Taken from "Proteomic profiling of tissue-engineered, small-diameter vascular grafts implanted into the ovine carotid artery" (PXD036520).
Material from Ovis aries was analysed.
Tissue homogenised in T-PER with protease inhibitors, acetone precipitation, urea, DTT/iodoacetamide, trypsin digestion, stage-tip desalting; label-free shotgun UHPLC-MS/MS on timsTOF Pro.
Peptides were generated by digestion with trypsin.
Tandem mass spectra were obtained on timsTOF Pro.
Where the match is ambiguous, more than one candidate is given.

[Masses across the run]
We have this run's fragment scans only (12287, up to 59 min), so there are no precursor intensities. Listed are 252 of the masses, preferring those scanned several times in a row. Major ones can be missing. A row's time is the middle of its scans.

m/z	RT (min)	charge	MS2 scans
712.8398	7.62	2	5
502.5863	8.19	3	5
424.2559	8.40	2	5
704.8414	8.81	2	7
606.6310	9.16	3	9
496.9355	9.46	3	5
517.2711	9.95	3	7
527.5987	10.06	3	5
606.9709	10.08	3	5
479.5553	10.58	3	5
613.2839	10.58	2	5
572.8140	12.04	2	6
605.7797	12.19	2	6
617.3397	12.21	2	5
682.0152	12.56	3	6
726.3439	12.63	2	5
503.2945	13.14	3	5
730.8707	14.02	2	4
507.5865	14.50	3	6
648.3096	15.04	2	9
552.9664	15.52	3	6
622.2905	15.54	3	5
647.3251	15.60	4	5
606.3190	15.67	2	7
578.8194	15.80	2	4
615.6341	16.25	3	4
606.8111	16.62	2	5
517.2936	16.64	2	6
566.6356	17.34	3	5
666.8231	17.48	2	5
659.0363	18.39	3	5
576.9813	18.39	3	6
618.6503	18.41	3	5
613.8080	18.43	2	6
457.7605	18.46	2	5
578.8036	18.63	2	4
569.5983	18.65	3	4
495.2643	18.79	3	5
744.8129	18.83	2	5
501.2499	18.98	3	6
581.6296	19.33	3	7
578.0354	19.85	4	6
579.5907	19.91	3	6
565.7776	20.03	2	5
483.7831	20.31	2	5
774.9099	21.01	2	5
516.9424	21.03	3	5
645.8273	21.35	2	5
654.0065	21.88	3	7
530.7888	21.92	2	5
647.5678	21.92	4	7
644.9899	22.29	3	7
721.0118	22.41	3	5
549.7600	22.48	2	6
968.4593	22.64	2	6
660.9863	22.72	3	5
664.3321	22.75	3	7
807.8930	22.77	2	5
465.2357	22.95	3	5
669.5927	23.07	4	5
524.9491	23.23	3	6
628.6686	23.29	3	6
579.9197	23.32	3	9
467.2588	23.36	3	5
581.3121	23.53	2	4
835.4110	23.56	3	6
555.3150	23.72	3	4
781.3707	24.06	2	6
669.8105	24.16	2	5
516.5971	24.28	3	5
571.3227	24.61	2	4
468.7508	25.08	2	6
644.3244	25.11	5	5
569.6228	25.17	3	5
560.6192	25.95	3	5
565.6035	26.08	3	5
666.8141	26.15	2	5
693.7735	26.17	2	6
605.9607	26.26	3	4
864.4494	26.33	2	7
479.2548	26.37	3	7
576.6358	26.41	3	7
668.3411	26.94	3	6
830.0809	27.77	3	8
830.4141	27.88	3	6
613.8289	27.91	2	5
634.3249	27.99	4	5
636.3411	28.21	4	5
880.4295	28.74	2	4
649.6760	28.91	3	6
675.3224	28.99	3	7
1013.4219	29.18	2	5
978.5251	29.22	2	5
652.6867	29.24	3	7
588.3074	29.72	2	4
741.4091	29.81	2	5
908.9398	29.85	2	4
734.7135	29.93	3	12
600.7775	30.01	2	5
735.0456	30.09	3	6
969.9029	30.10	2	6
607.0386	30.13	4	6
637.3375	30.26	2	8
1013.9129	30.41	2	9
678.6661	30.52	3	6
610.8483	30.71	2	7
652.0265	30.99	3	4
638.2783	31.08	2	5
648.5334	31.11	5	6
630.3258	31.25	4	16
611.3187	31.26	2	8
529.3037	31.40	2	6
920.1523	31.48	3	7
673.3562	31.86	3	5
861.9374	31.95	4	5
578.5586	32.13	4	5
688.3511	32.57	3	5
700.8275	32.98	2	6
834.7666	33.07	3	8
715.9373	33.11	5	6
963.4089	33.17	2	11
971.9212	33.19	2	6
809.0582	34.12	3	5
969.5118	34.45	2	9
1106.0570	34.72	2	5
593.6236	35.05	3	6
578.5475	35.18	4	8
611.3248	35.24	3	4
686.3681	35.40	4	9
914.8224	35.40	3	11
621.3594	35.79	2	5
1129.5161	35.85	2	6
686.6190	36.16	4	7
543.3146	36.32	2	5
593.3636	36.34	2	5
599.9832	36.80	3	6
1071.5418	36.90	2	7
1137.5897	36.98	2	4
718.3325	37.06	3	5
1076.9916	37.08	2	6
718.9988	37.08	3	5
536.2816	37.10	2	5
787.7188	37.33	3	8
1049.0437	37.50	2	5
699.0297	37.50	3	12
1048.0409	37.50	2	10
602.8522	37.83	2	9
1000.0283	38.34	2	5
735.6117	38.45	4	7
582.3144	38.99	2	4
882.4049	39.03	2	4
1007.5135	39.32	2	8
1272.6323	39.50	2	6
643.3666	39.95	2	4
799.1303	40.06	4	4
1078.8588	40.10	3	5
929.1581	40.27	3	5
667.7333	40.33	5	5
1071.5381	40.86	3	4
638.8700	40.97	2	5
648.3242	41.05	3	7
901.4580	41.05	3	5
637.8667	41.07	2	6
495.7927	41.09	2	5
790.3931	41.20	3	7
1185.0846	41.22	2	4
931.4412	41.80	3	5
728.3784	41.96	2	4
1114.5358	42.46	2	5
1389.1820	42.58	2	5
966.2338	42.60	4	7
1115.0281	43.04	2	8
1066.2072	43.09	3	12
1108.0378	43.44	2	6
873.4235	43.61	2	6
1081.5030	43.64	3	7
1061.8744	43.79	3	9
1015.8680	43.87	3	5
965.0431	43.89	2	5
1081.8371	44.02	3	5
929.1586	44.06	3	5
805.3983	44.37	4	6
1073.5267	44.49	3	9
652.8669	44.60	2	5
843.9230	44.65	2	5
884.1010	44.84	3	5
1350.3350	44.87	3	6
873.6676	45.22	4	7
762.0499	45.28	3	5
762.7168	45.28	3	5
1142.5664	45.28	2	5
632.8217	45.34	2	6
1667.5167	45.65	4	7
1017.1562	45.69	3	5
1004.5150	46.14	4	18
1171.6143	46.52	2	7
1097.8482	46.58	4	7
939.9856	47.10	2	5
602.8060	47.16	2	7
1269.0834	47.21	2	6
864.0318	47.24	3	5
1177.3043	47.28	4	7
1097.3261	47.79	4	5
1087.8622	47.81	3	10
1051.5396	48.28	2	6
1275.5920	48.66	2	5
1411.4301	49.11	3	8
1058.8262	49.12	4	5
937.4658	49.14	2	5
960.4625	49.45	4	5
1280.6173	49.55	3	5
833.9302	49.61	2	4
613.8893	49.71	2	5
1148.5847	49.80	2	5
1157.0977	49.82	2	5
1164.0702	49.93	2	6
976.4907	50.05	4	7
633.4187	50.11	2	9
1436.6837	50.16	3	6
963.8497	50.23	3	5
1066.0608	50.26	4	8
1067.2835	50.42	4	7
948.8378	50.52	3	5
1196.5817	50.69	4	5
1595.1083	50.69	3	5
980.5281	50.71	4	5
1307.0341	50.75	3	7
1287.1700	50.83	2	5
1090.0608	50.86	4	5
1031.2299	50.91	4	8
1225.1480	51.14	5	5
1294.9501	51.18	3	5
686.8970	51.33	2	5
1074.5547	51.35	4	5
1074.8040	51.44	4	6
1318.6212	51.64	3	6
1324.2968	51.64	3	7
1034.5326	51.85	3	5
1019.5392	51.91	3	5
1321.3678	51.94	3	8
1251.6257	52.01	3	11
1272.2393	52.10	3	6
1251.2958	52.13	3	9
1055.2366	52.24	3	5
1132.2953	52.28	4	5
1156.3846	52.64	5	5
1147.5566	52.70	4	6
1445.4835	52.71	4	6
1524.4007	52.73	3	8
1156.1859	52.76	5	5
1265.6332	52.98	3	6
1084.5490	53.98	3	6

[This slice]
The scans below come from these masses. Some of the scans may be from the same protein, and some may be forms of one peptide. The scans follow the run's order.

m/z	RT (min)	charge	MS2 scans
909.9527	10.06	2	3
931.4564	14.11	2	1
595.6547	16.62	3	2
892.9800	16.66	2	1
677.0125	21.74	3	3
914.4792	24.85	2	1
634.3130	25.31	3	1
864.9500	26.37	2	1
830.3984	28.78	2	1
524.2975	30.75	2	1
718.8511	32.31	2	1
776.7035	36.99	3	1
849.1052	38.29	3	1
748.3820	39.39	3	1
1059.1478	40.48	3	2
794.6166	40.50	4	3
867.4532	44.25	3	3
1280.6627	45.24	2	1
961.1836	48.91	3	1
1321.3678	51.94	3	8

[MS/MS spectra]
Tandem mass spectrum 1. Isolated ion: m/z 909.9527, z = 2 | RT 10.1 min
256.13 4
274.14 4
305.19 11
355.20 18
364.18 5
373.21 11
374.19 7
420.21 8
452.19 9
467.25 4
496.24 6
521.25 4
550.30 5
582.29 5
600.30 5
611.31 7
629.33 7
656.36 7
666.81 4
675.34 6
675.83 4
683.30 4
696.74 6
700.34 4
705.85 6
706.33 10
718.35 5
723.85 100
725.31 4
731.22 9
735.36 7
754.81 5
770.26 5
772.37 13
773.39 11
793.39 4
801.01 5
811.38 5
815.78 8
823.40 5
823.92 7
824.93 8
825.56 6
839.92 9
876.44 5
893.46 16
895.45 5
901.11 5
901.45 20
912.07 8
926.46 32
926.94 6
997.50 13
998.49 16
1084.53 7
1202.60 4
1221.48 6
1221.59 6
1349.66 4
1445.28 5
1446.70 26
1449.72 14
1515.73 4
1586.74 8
Rank 1: TATVPQHSAPGPGPTDASK
Match confidence: high, 99%
Ions assigned: y15^2 (723.85); y10 (926.46); y15 (1446.70); precursor-17^2 (901.45); b4-18 (355.20); b9 (893.46); y11 (997.50); y8 (772.37); y16^2 (773.39); y3 (305.19); b4 (373.21); y4 (420.21); y13^2 (611.31); y12 (1084.53); y17^2 (823.92); y13 (1221.59); y7 (675.34); b7-17 (718.35); b9-17 (876.44); y9-18 (811.38); y6-18 (600.30); y5 (521.25); y14 (1349.66); b3-18 (256.13); b3 (274.14); y14-17^2 (666.81); b17^2 (793.39)

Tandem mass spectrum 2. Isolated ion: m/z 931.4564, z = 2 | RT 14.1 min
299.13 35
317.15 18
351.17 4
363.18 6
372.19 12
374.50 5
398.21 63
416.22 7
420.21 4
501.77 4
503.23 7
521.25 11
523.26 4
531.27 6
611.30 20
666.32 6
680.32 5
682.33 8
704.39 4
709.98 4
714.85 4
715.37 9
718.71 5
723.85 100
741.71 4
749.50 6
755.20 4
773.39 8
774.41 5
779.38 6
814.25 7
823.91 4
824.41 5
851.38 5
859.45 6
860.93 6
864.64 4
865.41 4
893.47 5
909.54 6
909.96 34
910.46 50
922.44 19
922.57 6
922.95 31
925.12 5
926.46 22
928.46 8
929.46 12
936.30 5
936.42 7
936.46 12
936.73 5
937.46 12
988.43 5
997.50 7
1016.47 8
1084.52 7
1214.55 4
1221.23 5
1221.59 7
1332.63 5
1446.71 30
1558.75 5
Against scan 1, the neutral mass is about 43.01 Da heavier. The peaks in common include that scan's y11, y12, y13, y13^2, y15, y15^2, y16^2 and y17^2. Shifted by that mass: scan 1's b3 to 317.15, b4 to 416.22, b9 to 936.46.
Rank 1: [Carbamyl]-TATVPQHSAPGPGPTDASK
Match confidence: fairly high, 85%
Could also be: another sequence or form - very low, 15%
Ions assigned: y15^2 (723.85); b4-18 (398.21); b3-18 (299.13); precursor-17^2 (922.95); y15 (1446.71); y10 (926.46); y13^2 (611.30); precursor-18^2 (922.44); b3 (317.15); b9 iso1 (937.46); b9 (936.46); y5 (521.25); b10-17 (1016.47); y16^2 (773.39); y11 (997.50); y13 (1221.59); y12 (1084.52); b4 (416.22); internal-PQH (363.18); y14-18^2 (666.32); y17^2 iso1 (824.41); y14-17 (1332.63); y15-18^2 (714.85); y17^2 (823.91); b8 (865.41); y4 (420.21)

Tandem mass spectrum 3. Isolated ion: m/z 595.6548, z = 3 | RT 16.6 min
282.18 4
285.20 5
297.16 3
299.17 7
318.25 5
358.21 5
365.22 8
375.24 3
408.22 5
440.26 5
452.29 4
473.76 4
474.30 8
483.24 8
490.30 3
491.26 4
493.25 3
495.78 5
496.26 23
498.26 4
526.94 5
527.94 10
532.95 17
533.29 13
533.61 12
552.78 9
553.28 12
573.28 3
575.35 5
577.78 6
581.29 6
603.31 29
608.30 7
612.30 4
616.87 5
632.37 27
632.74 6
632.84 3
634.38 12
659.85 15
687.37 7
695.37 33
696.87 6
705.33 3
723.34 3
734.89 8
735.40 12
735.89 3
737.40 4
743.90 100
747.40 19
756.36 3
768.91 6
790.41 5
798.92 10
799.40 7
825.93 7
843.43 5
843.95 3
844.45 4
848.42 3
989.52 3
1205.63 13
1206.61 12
Rank 1: VAQPAITDNKDGTVTVR
Match confidence: high, 99%
Ions assigned: y14^2 (743.90); y13^2 (695.37); y11^2 (603.31); y6 (632.37); y14^3 (496.26); y7 (747.40); y12^2 (659.85); y11 (1205.63); y10^2 iso1 (553.28); y14-18^2 iso1 (735.40); y15-18^2 (798.92); y10^2 (552.78); y4 (474.30); y14-18^2 (734.89); b3 (299.17); y15-17^2 (799.40); b14-18^2 (696.87); y5 (575.35); y3-17 (358.21); y16^2 (843.43); internal-PAITDN (612.30); internal-PAITD (498.26); internal-PAI (282.18); y9 (989.52); y3 (375.24)

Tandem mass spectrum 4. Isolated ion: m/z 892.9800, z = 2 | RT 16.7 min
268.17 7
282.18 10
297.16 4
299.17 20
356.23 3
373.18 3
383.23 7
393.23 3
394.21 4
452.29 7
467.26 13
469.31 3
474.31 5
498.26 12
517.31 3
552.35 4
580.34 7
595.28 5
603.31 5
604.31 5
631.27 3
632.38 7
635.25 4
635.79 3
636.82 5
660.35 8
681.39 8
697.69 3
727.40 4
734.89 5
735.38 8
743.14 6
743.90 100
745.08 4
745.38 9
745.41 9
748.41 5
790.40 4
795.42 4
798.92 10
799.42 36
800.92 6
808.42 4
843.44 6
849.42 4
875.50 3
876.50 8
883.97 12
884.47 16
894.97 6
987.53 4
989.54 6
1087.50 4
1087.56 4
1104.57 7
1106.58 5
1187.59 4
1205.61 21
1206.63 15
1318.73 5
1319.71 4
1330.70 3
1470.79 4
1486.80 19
The same neutral mass as scan 3, in a different charge state and at about the same time. Recurring here: scan 3's b3, y6, y9, y11, y11^2, y14^2 and y16^2.
Rank 1: VAQPAITDNKDGTVTVR
Match confidence: high, 99%
Ions assigned: y14^2 (743.90); y15-17^2 (799.42); y11 (1205.61); b3 (299.17); y14 (1486.80); precursor-17^2 (884.47); b5 (467.26); internal-PAITD (498.26); precursor-18^2 (883.97); internal-PAI (282.18); y15-18^2 (798.92); b7 (681.39); y14-17^2 (735.38); y10 (1104.57); internal-PAIT (383.23); y6 (632.38); b6 (580.34); y9 (989.54); y16^2 (843.44); y14-18^2 (734.89); y11^2 (603.31); y11-18 (1187.59); internal-AQP (297.16); a6 (552.35); y8 (875.50)

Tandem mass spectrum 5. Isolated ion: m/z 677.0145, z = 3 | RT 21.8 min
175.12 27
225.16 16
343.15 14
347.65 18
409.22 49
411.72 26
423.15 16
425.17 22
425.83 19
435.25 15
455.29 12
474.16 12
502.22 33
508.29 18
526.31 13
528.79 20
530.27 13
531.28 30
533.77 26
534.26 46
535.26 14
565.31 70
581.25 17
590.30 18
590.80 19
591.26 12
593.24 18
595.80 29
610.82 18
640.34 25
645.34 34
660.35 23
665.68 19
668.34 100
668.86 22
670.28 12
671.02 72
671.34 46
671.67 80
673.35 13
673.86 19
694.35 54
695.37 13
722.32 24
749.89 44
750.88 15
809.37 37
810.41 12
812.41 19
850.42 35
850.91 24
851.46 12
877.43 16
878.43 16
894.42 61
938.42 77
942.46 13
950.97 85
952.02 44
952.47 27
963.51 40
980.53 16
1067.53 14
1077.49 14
Rank 1: KLSSDYGVLKEDEGVAYR
Match confidence: high, 99%
Ions assigned: b12^2 (668.34); y17^2 (950.97); precursor-17^3 iso1 (671.67); y8 (938.42); precursor-18^3 (671.02); y5 (565.31); y16^2 (894.42); b6 (694.35); y3 (409.22); precursor-17^3 (671.34); y13^2 (749.89); b9 (963.51); y7 (809.37); b8 (850.42); b5 (531.28); y1 (175.12); y9^2 (533.77); y15^2 (850.91); y10^2 iso1 (590.80); y4 (508.29); y10^2 (590.30); b11^2 (610.82); b2-17 (225.16); internal-SDYG (423.15); y17-17^2 (942.46)

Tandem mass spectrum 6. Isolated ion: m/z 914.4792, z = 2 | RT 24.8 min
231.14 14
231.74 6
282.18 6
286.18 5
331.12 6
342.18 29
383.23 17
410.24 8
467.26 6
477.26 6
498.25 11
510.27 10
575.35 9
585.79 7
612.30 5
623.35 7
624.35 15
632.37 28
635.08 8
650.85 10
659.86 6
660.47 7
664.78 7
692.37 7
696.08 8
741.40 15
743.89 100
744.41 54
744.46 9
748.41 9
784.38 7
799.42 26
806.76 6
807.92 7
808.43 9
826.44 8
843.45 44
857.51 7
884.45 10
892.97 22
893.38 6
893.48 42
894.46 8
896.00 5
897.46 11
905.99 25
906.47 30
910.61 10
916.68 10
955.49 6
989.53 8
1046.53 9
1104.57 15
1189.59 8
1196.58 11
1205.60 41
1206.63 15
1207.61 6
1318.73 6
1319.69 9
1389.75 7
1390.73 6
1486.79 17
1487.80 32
Relative to scan 4, this peptide measures about 43.00 Da heavier. Recurring here: scan 4's y6, y9, y10, y11, y14, y14^2 and y16^2. Moved by the same mass: scan 4's b3 to 342.18, b5 to 510.27, b6 to 623.35.
Rank 1: [Carbamyl]-VAQPAITDNKDGTVTVR
Match confidence: medium, 75%
Could also be: another sequence or form - very low, 25%
Ions assigned: y14^2 (743.89); y16^2 (843.45); y11 (1205.60); b3 (342.18); y6 (632.37); y15-17^2 (799.42); precursor-17^2 (905.99); y14 (1486.79); internal-PAIT (383.23); y10 (1104.57); b11 (1196.58); internal-PAITD (498.25); b5 (510.27); y12-18^2 (650.85); y5 (575.35); y9 (989.53); internal-QPAI (410.24); b6 (623.35); y13 (1389.75); y15^2 (807.92); internal-PAI (282.18); y12^2 (659.86); internal-PAITDN (612.30); internal-AIT (286.18)

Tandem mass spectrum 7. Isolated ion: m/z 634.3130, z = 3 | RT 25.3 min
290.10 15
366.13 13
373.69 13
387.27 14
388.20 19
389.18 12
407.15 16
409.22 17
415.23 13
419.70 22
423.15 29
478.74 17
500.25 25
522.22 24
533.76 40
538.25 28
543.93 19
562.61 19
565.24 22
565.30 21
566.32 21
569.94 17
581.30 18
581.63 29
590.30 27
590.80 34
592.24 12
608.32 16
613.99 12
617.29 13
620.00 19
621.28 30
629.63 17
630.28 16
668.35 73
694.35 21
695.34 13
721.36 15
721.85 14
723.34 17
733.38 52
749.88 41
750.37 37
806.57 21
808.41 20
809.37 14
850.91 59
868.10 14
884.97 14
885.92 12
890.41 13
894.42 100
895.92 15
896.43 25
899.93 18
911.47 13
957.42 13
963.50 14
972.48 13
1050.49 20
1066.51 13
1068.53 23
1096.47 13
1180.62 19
Against scan 5, the neutral mass is about 128.10 Da lighter. The peaks in common include scan 5's y3, y5, y7, y9^2, y10^2, y13^2, y15^2 and y16^2.
Rank 1: LSSDYGVLKEDEGVAYR
Match confidence: high, 99%
Ions assigned: y16^2 (894.42); y12^2 (668.35); y15^2 (850.91); y13^2 (749.88); y9^2 (533.76); y10^2 iso1 (590.80); y10^2 (590.30); y5 (565.30); y6 (694.35); y10-18^2 (581.30); y3 (409.22); internal-SSD (290.10); y7 (809.37); b9 (963.50); y9 (1066.51); y16-17^2 (885.92)

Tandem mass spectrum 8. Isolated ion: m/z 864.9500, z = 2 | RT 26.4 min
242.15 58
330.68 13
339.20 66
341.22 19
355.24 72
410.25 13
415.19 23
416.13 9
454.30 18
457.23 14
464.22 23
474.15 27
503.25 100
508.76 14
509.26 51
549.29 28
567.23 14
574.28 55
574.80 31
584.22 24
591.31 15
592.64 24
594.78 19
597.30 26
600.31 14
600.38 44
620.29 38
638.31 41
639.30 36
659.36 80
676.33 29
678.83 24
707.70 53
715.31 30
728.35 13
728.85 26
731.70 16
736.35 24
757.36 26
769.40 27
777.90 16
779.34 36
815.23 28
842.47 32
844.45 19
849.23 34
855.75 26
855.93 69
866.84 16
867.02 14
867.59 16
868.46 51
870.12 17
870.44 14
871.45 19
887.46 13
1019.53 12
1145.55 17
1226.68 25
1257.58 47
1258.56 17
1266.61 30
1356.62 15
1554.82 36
Rank 1: unidentified

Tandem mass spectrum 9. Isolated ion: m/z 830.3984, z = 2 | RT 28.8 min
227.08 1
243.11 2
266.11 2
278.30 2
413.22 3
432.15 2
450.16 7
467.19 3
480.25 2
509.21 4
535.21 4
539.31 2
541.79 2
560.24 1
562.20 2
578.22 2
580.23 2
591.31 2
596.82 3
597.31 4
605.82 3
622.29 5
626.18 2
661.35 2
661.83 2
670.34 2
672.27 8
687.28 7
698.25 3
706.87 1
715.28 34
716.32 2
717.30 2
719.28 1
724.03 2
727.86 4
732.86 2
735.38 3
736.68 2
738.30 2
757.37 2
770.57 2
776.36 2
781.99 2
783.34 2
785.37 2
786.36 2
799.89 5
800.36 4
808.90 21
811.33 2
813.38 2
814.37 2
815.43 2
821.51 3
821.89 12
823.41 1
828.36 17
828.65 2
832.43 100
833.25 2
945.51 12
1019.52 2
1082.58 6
Rank 1: [Carbamyl]-YNEQHIPGSPFTAR
Match confidence: fairly high, 85%
Could also be: another sequence or form - very low, 15%
Ions assigned: y8 (832.43); b5 (715.28); b6 (828.36); y9 (945.51); precursor-17^2 (821.89); b3 (450.16); a5 (687.28); y10 (1082.58); a6 (800.36); internal-NEQH (509.21); y11-17^2 (597.31); b5-17 (698.25); y11-18^2 (596.82); y7 (735.38); y11^2 (605.82); y12^2 (670.34); b3-18 (432.15); y5 (591.31); b6-17 (811.33); b4 (578.22); y10^2 (541.79); y12-17^2 (661.83)

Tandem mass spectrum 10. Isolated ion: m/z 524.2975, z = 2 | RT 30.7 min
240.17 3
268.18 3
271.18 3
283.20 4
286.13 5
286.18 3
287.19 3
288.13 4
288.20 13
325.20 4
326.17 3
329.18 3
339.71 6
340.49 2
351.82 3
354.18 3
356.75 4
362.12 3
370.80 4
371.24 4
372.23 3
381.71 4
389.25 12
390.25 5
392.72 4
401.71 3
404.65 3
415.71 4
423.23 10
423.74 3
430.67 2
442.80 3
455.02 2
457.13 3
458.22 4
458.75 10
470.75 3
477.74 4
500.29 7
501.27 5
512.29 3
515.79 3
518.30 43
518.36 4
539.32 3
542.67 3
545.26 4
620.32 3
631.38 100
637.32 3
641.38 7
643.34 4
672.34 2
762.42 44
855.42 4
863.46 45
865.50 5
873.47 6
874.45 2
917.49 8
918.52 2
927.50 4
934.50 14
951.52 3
Rank 1: LATMLETLR
Match confidence: high, 99%
Ions assigned: y5 (631.38); y7 (863.46); y6 (762.42); y4 (518.30); y8 (934.50); y2 (288.20); y3 (389.25); y7-18^2 (423.23); y8-18^2 (458.75); y4-18 (500.29); b8 (873.47); y4-17 (501.27); y3-18 (371.24); y6^2 (381.71); b3 (286.18); y3-17 (372.23); y2-17 (271.18); b5-18 (512.29); precursor-17^2 (515.79)

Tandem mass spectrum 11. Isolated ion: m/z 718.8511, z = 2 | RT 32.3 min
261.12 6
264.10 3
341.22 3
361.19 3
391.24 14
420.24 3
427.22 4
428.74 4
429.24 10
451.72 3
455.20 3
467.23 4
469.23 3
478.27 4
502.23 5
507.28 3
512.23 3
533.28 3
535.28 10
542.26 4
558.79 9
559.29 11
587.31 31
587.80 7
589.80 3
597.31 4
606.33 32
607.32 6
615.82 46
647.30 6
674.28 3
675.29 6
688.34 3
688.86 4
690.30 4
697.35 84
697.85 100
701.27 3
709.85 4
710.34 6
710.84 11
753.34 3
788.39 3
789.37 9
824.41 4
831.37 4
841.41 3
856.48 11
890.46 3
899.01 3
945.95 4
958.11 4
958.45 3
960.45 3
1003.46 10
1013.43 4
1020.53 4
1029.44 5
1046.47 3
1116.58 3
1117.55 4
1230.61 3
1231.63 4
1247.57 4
Rank 1: [Carbamyl]-YGGPYHIAGSPFK
Match confidence: fairly high, 85%
Could also be: another sequence or form - very low, 15%
Ions assigned: y12^2 (615.82); y6 (606.33); y11^2 (587.31); y3 (391.24); y8 (856.48); y10^2 iso1 (559.29); y5 (535.28); y10^2 (558.79); precursor-17^2 (710.34); y4 (478.27); b7 (831.37); precursor-18^2 (709.85); y8^2 (428.74); y10 (1116.58); b2 (264.10); b10 (1046.47); internal-GPYH (455.20); b8^2 (451.72); y12 (1230.61)

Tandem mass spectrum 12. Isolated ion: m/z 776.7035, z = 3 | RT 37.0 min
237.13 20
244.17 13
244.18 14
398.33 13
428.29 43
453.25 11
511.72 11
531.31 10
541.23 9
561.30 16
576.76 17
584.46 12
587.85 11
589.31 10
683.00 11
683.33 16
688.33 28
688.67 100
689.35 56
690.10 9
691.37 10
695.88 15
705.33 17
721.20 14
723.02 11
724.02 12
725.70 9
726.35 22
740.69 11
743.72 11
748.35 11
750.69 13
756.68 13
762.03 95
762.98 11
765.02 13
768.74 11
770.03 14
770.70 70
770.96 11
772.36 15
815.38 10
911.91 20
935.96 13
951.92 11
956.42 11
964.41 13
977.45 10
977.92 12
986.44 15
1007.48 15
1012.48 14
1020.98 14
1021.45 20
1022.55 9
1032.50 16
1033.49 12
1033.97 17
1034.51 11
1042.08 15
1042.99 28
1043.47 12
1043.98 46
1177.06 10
Rank 1: unknown

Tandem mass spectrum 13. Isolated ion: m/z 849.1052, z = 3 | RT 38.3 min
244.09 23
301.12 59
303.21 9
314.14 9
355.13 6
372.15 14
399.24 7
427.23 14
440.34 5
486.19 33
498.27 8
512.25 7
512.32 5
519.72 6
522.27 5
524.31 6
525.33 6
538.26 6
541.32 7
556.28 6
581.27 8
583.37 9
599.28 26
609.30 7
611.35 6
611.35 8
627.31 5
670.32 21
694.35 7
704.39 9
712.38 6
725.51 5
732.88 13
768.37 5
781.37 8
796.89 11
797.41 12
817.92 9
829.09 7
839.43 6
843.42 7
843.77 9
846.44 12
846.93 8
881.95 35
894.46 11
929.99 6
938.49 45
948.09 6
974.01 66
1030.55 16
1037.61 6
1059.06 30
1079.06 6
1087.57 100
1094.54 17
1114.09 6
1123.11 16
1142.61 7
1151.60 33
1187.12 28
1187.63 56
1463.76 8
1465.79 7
Rank 1: [Carbamyl]-EAGAGGLAIAVEGPSKAEISFEDRK
Match confidence: fairly high, 90%
Ions assigned: y21^2 (1087.57); y18^2 (974.01); b3 (301.12); y24^2 iso1 (1187.63); y17^2 (938.49); y16^2 (881.95); y23^2 (1151.60); b6 (486.19); y20^2 (1059.06); y24^2 (1187.12); b7 (599.28); b2 (244.09); b8 (670.32); y9 (1094.54); y19^2 (1030.55); y22^2 (1123.11); b4 (372.15); y15^2 (846.44); y7 (894.46); y14^2 (796.89); y2 (303.21); y13 (1463.76); b7-18 (581.27); y6 (781.37); y5 (694.35); y8^2 (512.25); y23-18^2 (1142.61); precursor-17^3 (843.42); y21-17^2 (1079.06); y22-18^2 (1114.09); y17-17^2 (929.99)

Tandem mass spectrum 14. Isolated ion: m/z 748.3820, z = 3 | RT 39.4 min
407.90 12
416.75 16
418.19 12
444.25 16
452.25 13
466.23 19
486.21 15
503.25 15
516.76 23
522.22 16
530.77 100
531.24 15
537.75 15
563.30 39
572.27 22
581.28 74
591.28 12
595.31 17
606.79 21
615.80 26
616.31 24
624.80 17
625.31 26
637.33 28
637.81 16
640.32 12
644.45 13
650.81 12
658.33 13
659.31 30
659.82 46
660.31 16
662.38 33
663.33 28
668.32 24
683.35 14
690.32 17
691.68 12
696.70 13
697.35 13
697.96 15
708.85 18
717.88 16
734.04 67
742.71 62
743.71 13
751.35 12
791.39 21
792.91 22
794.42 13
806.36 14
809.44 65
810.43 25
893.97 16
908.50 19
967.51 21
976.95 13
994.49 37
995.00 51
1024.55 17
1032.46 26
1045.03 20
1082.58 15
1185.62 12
Rank 1: [Carbamyl]-LVSNHSLHETSSVFVDSLTK
Match confidence: medium, 75%
Could also be: another sequence or form - very low, 25%
Ions assigned: b9^2 (530.77); b10^2 (581.28); y7 (809.44); precursor-17^3 (742.71); y18^2 iso1 (995.00); b12-17^2 (659.82); y5 (563.30); y18^2 (994.49); y6 (662.38); b12-18^2 (659.31); b6-18 (663.33); b11-18^2 (615.80); b12^2 (668.32); b10-18^2 (572.27); b14^2 (791.39); b8^2 (466.23); y8 (908.50); b13-18^2 (708.85); b11^2 (624.80); y10 (1082.58); b7 (794.42)

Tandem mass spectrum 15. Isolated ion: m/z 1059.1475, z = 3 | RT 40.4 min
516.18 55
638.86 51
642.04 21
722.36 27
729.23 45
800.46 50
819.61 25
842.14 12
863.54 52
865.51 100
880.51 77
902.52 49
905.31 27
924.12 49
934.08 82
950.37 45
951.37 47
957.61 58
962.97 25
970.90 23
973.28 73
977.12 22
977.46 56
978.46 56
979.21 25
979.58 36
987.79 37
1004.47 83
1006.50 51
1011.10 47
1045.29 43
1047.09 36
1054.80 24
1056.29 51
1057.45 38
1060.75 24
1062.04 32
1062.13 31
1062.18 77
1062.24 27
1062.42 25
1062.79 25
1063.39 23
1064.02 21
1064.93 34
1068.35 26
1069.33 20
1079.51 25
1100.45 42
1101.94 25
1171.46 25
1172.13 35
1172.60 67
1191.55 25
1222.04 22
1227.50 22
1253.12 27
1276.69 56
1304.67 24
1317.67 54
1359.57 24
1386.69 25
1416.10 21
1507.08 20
Rank 1: MDC[Carbamidomethyl]HEC[Carbamidomethyl]PEGYRVTYTPMAPGSYLISIK
Match confidence: low, 60%
Could also be: another sequence or form - low, 40%
Ions assigned: y8 (880.51); y12 (1276.69); y12^2 (638.86); b15^2 (950.37)

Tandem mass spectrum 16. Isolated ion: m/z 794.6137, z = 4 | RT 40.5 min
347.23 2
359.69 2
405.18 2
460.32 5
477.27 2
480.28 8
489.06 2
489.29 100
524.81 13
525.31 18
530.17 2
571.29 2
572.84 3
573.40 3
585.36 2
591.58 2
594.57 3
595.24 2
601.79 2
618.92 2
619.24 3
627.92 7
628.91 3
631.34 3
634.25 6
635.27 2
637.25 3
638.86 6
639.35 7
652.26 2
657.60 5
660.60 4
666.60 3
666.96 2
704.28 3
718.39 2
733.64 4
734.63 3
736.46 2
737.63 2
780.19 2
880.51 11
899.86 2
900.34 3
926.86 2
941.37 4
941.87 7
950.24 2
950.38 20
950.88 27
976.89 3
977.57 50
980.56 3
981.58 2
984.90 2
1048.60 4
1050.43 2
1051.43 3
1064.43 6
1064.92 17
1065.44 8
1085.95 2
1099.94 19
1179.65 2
Rank 1: MDC[Carbamidomethyl]HEC[Carbamidomethyl]PEGYRVTYTPMAPGSYLISIK
Match confidence: fairly high, 90%
Ions assigned: y9^2 (489.29); y9 (977.57); b15^2 iso1 (950.88); b15^2 (950.38); b18^2 (1099.94); y10^2 (524.81); y8 (880.51); y9-18^2 (480.28); y12^2 iso1 (639.35); b15-17^2 (941.87); b17^2 (1064.43); y12^2 (638.86); y4 (460.32); b18^3 (733.64); y10 (1048.60); b15-18^2 (941.37); y5 (573.40); internal-PGSYLI (631.34); y3 (347.23); y6 (736.46); internal-PGSY (405.18); internal-SYLI (477.27); b8^2 (530.17); b14^2 (899.86); y11 (1179.65)

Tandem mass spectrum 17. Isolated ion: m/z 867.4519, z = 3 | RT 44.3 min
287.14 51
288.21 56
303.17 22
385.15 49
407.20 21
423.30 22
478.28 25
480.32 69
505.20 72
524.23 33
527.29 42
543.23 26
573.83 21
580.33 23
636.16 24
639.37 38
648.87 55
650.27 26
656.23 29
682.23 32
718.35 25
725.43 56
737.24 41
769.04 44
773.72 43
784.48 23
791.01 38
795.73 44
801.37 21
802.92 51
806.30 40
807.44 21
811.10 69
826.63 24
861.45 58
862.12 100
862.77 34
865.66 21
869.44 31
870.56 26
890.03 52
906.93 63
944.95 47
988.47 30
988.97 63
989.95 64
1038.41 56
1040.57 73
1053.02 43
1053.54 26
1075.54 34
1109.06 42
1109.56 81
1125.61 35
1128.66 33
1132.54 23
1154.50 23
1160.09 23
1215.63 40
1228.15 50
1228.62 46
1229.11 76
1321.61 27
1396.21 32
Rank 1: not identified

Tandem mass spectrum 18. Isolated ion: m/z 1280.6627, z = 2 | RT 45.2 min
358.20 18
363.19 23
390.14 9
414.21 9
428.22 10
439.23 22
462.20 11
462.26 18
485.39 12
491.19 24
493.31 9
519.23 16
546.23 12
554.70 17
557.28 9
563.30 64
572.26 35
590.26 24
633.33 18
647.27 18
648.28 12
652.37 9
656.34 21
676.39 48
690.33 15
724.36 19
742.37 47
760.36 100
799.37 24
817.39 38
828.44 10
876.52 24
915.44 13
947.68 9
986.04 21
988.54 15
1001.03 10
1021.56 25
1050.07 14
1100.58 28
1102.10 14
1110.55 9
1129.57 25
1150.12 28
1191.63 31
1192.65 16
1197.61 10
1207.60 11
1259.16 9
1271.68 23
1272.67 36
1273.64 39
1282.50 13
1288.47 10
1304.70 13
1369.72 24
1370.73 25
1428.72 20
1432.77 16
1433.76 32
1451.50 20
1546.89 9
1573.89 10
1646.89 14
Rank 1: C[Carbamidomethyl]TVTGAGIGPTIQIGEETVITVDTK
Match confidence: high, 99%
Ions assigned: b8 (760.36); y5 (563.30); y6 (676.39); b8-18 (742.37); b9 (817.39); b6-18 (572.26); y11 (1191.63); y23^2 (1150.12); y22^2 (1100.58); y20^2 (1021.56); b14 (1369.72); b9-18 (799.37); b6 (590.26); y8 (876.52); y3 (363.19); precursor-18^2 (1271.68); y19^2 (986.04); y4 (462.26); y13 (1432.77); b5 (519.23); y21^2 (1050.07); y15 (1646.89); y12 (1304.70); b4 (462.20); internal-QIGE (428.22); b12-18 (1110.55)

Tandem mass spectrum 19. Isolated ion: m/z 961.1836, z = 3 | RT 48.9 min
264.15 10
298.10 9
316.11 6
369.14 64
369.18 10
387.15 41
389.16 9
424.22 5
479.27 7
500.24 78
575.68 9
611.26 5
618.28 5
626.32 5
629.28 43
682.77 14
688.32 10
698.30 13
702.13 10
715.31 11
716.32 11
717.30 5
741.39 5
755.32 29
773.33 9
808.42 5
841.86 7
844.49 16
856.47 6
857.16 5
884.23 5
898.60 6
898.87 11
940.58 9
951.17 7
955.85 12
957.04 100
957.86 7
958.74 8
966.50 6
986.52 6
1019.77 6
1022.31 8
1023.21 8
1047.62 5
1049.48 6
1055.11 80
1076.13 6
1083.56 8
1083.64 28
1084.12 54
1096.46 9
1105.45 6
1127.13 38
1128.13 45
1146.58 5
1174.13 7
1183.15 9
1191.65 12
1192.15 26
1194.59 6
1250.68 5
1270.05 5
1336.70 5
Rank 1: [Acetyl]-GESALESGPVPGAPAGGPVHAVTVVTLLEK
Match confidence: fairly high, 90%
Ions assigned: y20^2 (957.04); y22^2 (1055.11); b5 (500.24); b4-18 (369.14); b6 (629.28); b4 (387.15); y24^2 (1127.13); b8-18 (755.32); y23^2 (1083.64); y25^2 iso1 (1192.15); y17^2 (844.49); b7-18 (698.30); y25^2 (1191.65); b7 (716.32); a7 (688.32); b3-18 (298.10); y25-17^2 (1183.15); b8 (773.33); internal-PAGGPV (479.27); b13 (1194.59); b3 (316.11); b6-18 (611.26)

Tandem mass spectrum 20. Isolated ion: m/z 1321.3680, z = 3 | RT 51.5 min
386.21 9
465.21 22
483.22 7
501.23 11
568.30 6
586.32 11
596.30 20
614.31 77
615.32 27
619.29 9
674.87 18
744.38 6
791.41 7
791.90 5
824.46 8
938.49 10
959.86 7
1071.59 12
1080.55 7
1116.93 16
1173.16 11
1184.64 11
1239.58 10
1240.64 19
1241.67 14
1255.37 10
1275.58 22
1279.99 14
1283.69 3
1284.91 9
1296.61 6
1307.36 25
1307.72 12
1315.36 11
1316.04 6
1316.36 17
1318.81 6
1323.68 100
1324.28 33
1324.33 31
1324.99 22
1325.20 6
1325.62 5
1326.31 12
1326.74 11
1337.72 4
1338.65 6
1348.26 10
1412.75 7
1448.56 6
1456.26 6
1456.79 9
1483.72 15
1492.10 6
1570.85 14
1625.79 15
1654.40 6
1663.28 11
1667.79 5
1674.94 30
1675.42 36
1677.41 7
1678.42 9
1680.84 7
Rank 1: no reliable match

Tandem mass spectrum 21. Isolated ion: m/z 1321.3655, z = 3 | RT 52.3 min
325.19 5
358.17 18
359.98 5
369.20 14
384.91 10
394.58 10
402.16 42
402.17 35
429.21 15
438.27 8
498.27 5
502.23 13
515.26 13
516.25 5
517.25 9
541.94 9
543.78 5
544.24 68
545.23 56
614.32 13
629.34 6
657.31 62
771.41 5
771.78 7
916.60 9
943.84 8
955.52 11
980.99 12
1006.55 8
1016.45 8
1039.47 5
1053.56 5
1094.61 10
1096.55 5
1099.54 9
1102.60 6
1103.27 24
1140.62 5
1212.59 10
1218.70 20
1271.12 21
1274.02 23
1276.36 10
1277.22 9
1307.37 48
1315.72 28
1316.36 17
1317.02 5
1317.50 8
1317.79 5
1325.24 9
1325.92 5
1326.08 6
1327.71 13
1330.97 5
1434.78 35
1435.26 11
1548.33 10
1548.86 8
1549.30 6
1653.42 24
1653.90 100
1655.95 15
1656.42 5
Rank 1: [Carbamyl]-VGSAADIPINISETDLSLLTATVVPPSGREEPC[Carbamidomethyl]LLKR
Match confidence: very low, 35%
Could also be: another sequence or form - medium, 65%
Ions assigned: b6 (544.24); b7 (657.31); y26^2 (1434.78); precursor-17^3 (1315.72); y30^2 (1653.42); y36^3 (1274.02); y22^2 (1218.70); b4 (358.17); b5 (429.21); y11-17 (1327.71); y28^2 (1548.33); y10^2 (629.34); y19-17^2 (1053.56)

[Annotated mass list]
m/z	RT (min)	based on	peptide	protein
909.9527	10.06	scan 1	TATVPQHSAPGPGPTDASK	Calponin-homology (CH) domain-containing protein (A0A6P7DLX7)
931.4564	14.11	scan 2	[Carbamyl]-TATVPQHSAPGPGPTDASK	Calponin-homology (CH) domain-containing protein (A0A6P7DLX7)
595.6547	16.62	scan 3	VAQPAITDNKDGTVTVR	Calponin-homology (CH) domain-containing protein (A0A6P7DLX7)
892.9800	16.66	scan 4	VAQPAITDNKDGTVTVR	Calponin-homology (CH) domain-containing protein (A0A6P7DLX7)
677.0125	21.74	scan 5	KLSSDYGVLKEDEGVAYR	PRDX2
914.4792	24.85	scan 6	[Carbamyl]-VAQPAITDNKDGTVTVR (uncertain)	Calponin-homology (CH) domain-containing protein (A0A6P7DLX7), if the peptide is right
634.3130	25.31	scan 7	LSSDYGVLKEDEGVAYR	PRDX2
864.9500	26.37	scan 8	unknown	-
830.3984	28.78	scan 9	[Carbamyl]-YNEQHIPGSPFTAR	Calponin-homology (CH) domain-containing protein (A0A6P7DLX7)
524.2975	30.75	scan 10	LATMLETLR	Caveolae-associated protein 3 (A0A835ZTF3)
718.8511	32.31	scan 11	[Carbamyl]-YGGPYHIAGSPFK	Calponin-homology (CH) domain-containing protein (A0A6P7DLX7)
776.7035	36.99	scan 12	unknown	-
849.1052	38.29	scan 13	[Carbamyl]-EAGAGGLAIAVEGPSKAEISFEDRK	Calponin-homology (CH) domain-containing protein (A0A6P7DLX7)
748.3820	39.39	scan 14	[Carbamyl]-LVSNHSLHETSSVFVDSLTK (uncertain)	Calponin-homology (CH) domain-containing protein (A0A6P7DLX7), if the peptide is right
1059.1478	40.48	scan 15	MDC[Carbamidomethyl]HEC[Carbamidomethyl]PEGYRVTYTPMAPGSYLISIK (uncertain)	Calponin-homology (CH) domain-containing protein (A0A6P7DLX7), if the peptide is right
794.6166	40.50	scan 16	MDC[Carbamidomethyl]HEC[Carbamidomethyl]PEGYRVTYTPMAPGSYLISIK	Calponin-homology (CH) domain-containing protein (A0A6P7DLX7)
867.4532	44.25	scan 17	unknown	-
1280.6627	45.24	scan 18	C[Carbamidomethyl]TVTGAGIGPTIQIGEETVITVDTK	Calponin-homology (CH) domain-containing protein (A0A6P7DLX7)
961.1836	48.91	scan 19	[Acetyl]-GESALESGPVPGAPAGGPVHAVTVVTLLEK	Caveolae-associated protein 3 (A0A835ZTF3)
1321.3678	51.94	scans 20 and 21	[Carbamyl]-VGSAADIPINISETDLSLLTATVVPPSGREEPC[Carbamidomethyl]LLKR (only a guess)	Calponin-homology (CH) domain-containing protein (A0A6P7DLX7), if the peptide is right

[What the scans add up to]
- Scans 1, 2, 3, 4, 9, 11, 13, 16 and 18: 7 peptides of Calponin-homology (CH) domain-containing protein (JEQ12_020190, A0A6P7DLX7). These scans cover residues 1645-1669, 1807-1823, 1930-1943, 2257-2281, 2466-2505 and 2533-2551 of its 2639 residues. Scans 6, 14, 15 and 21 may belong here too.
- Scans 5 and 7: 2 peptides of Peroxiredoxin 2 (PRDX2, A0AC11D8D1). These scans cover residues 113-130 of its 201 residues.
- Scans 10 and 19: 2 peptides of Caveolae-associated protein 3 (JEQ12_006161, A0A835ZTF3). These scans cover residues 2-40 of its 258 residues.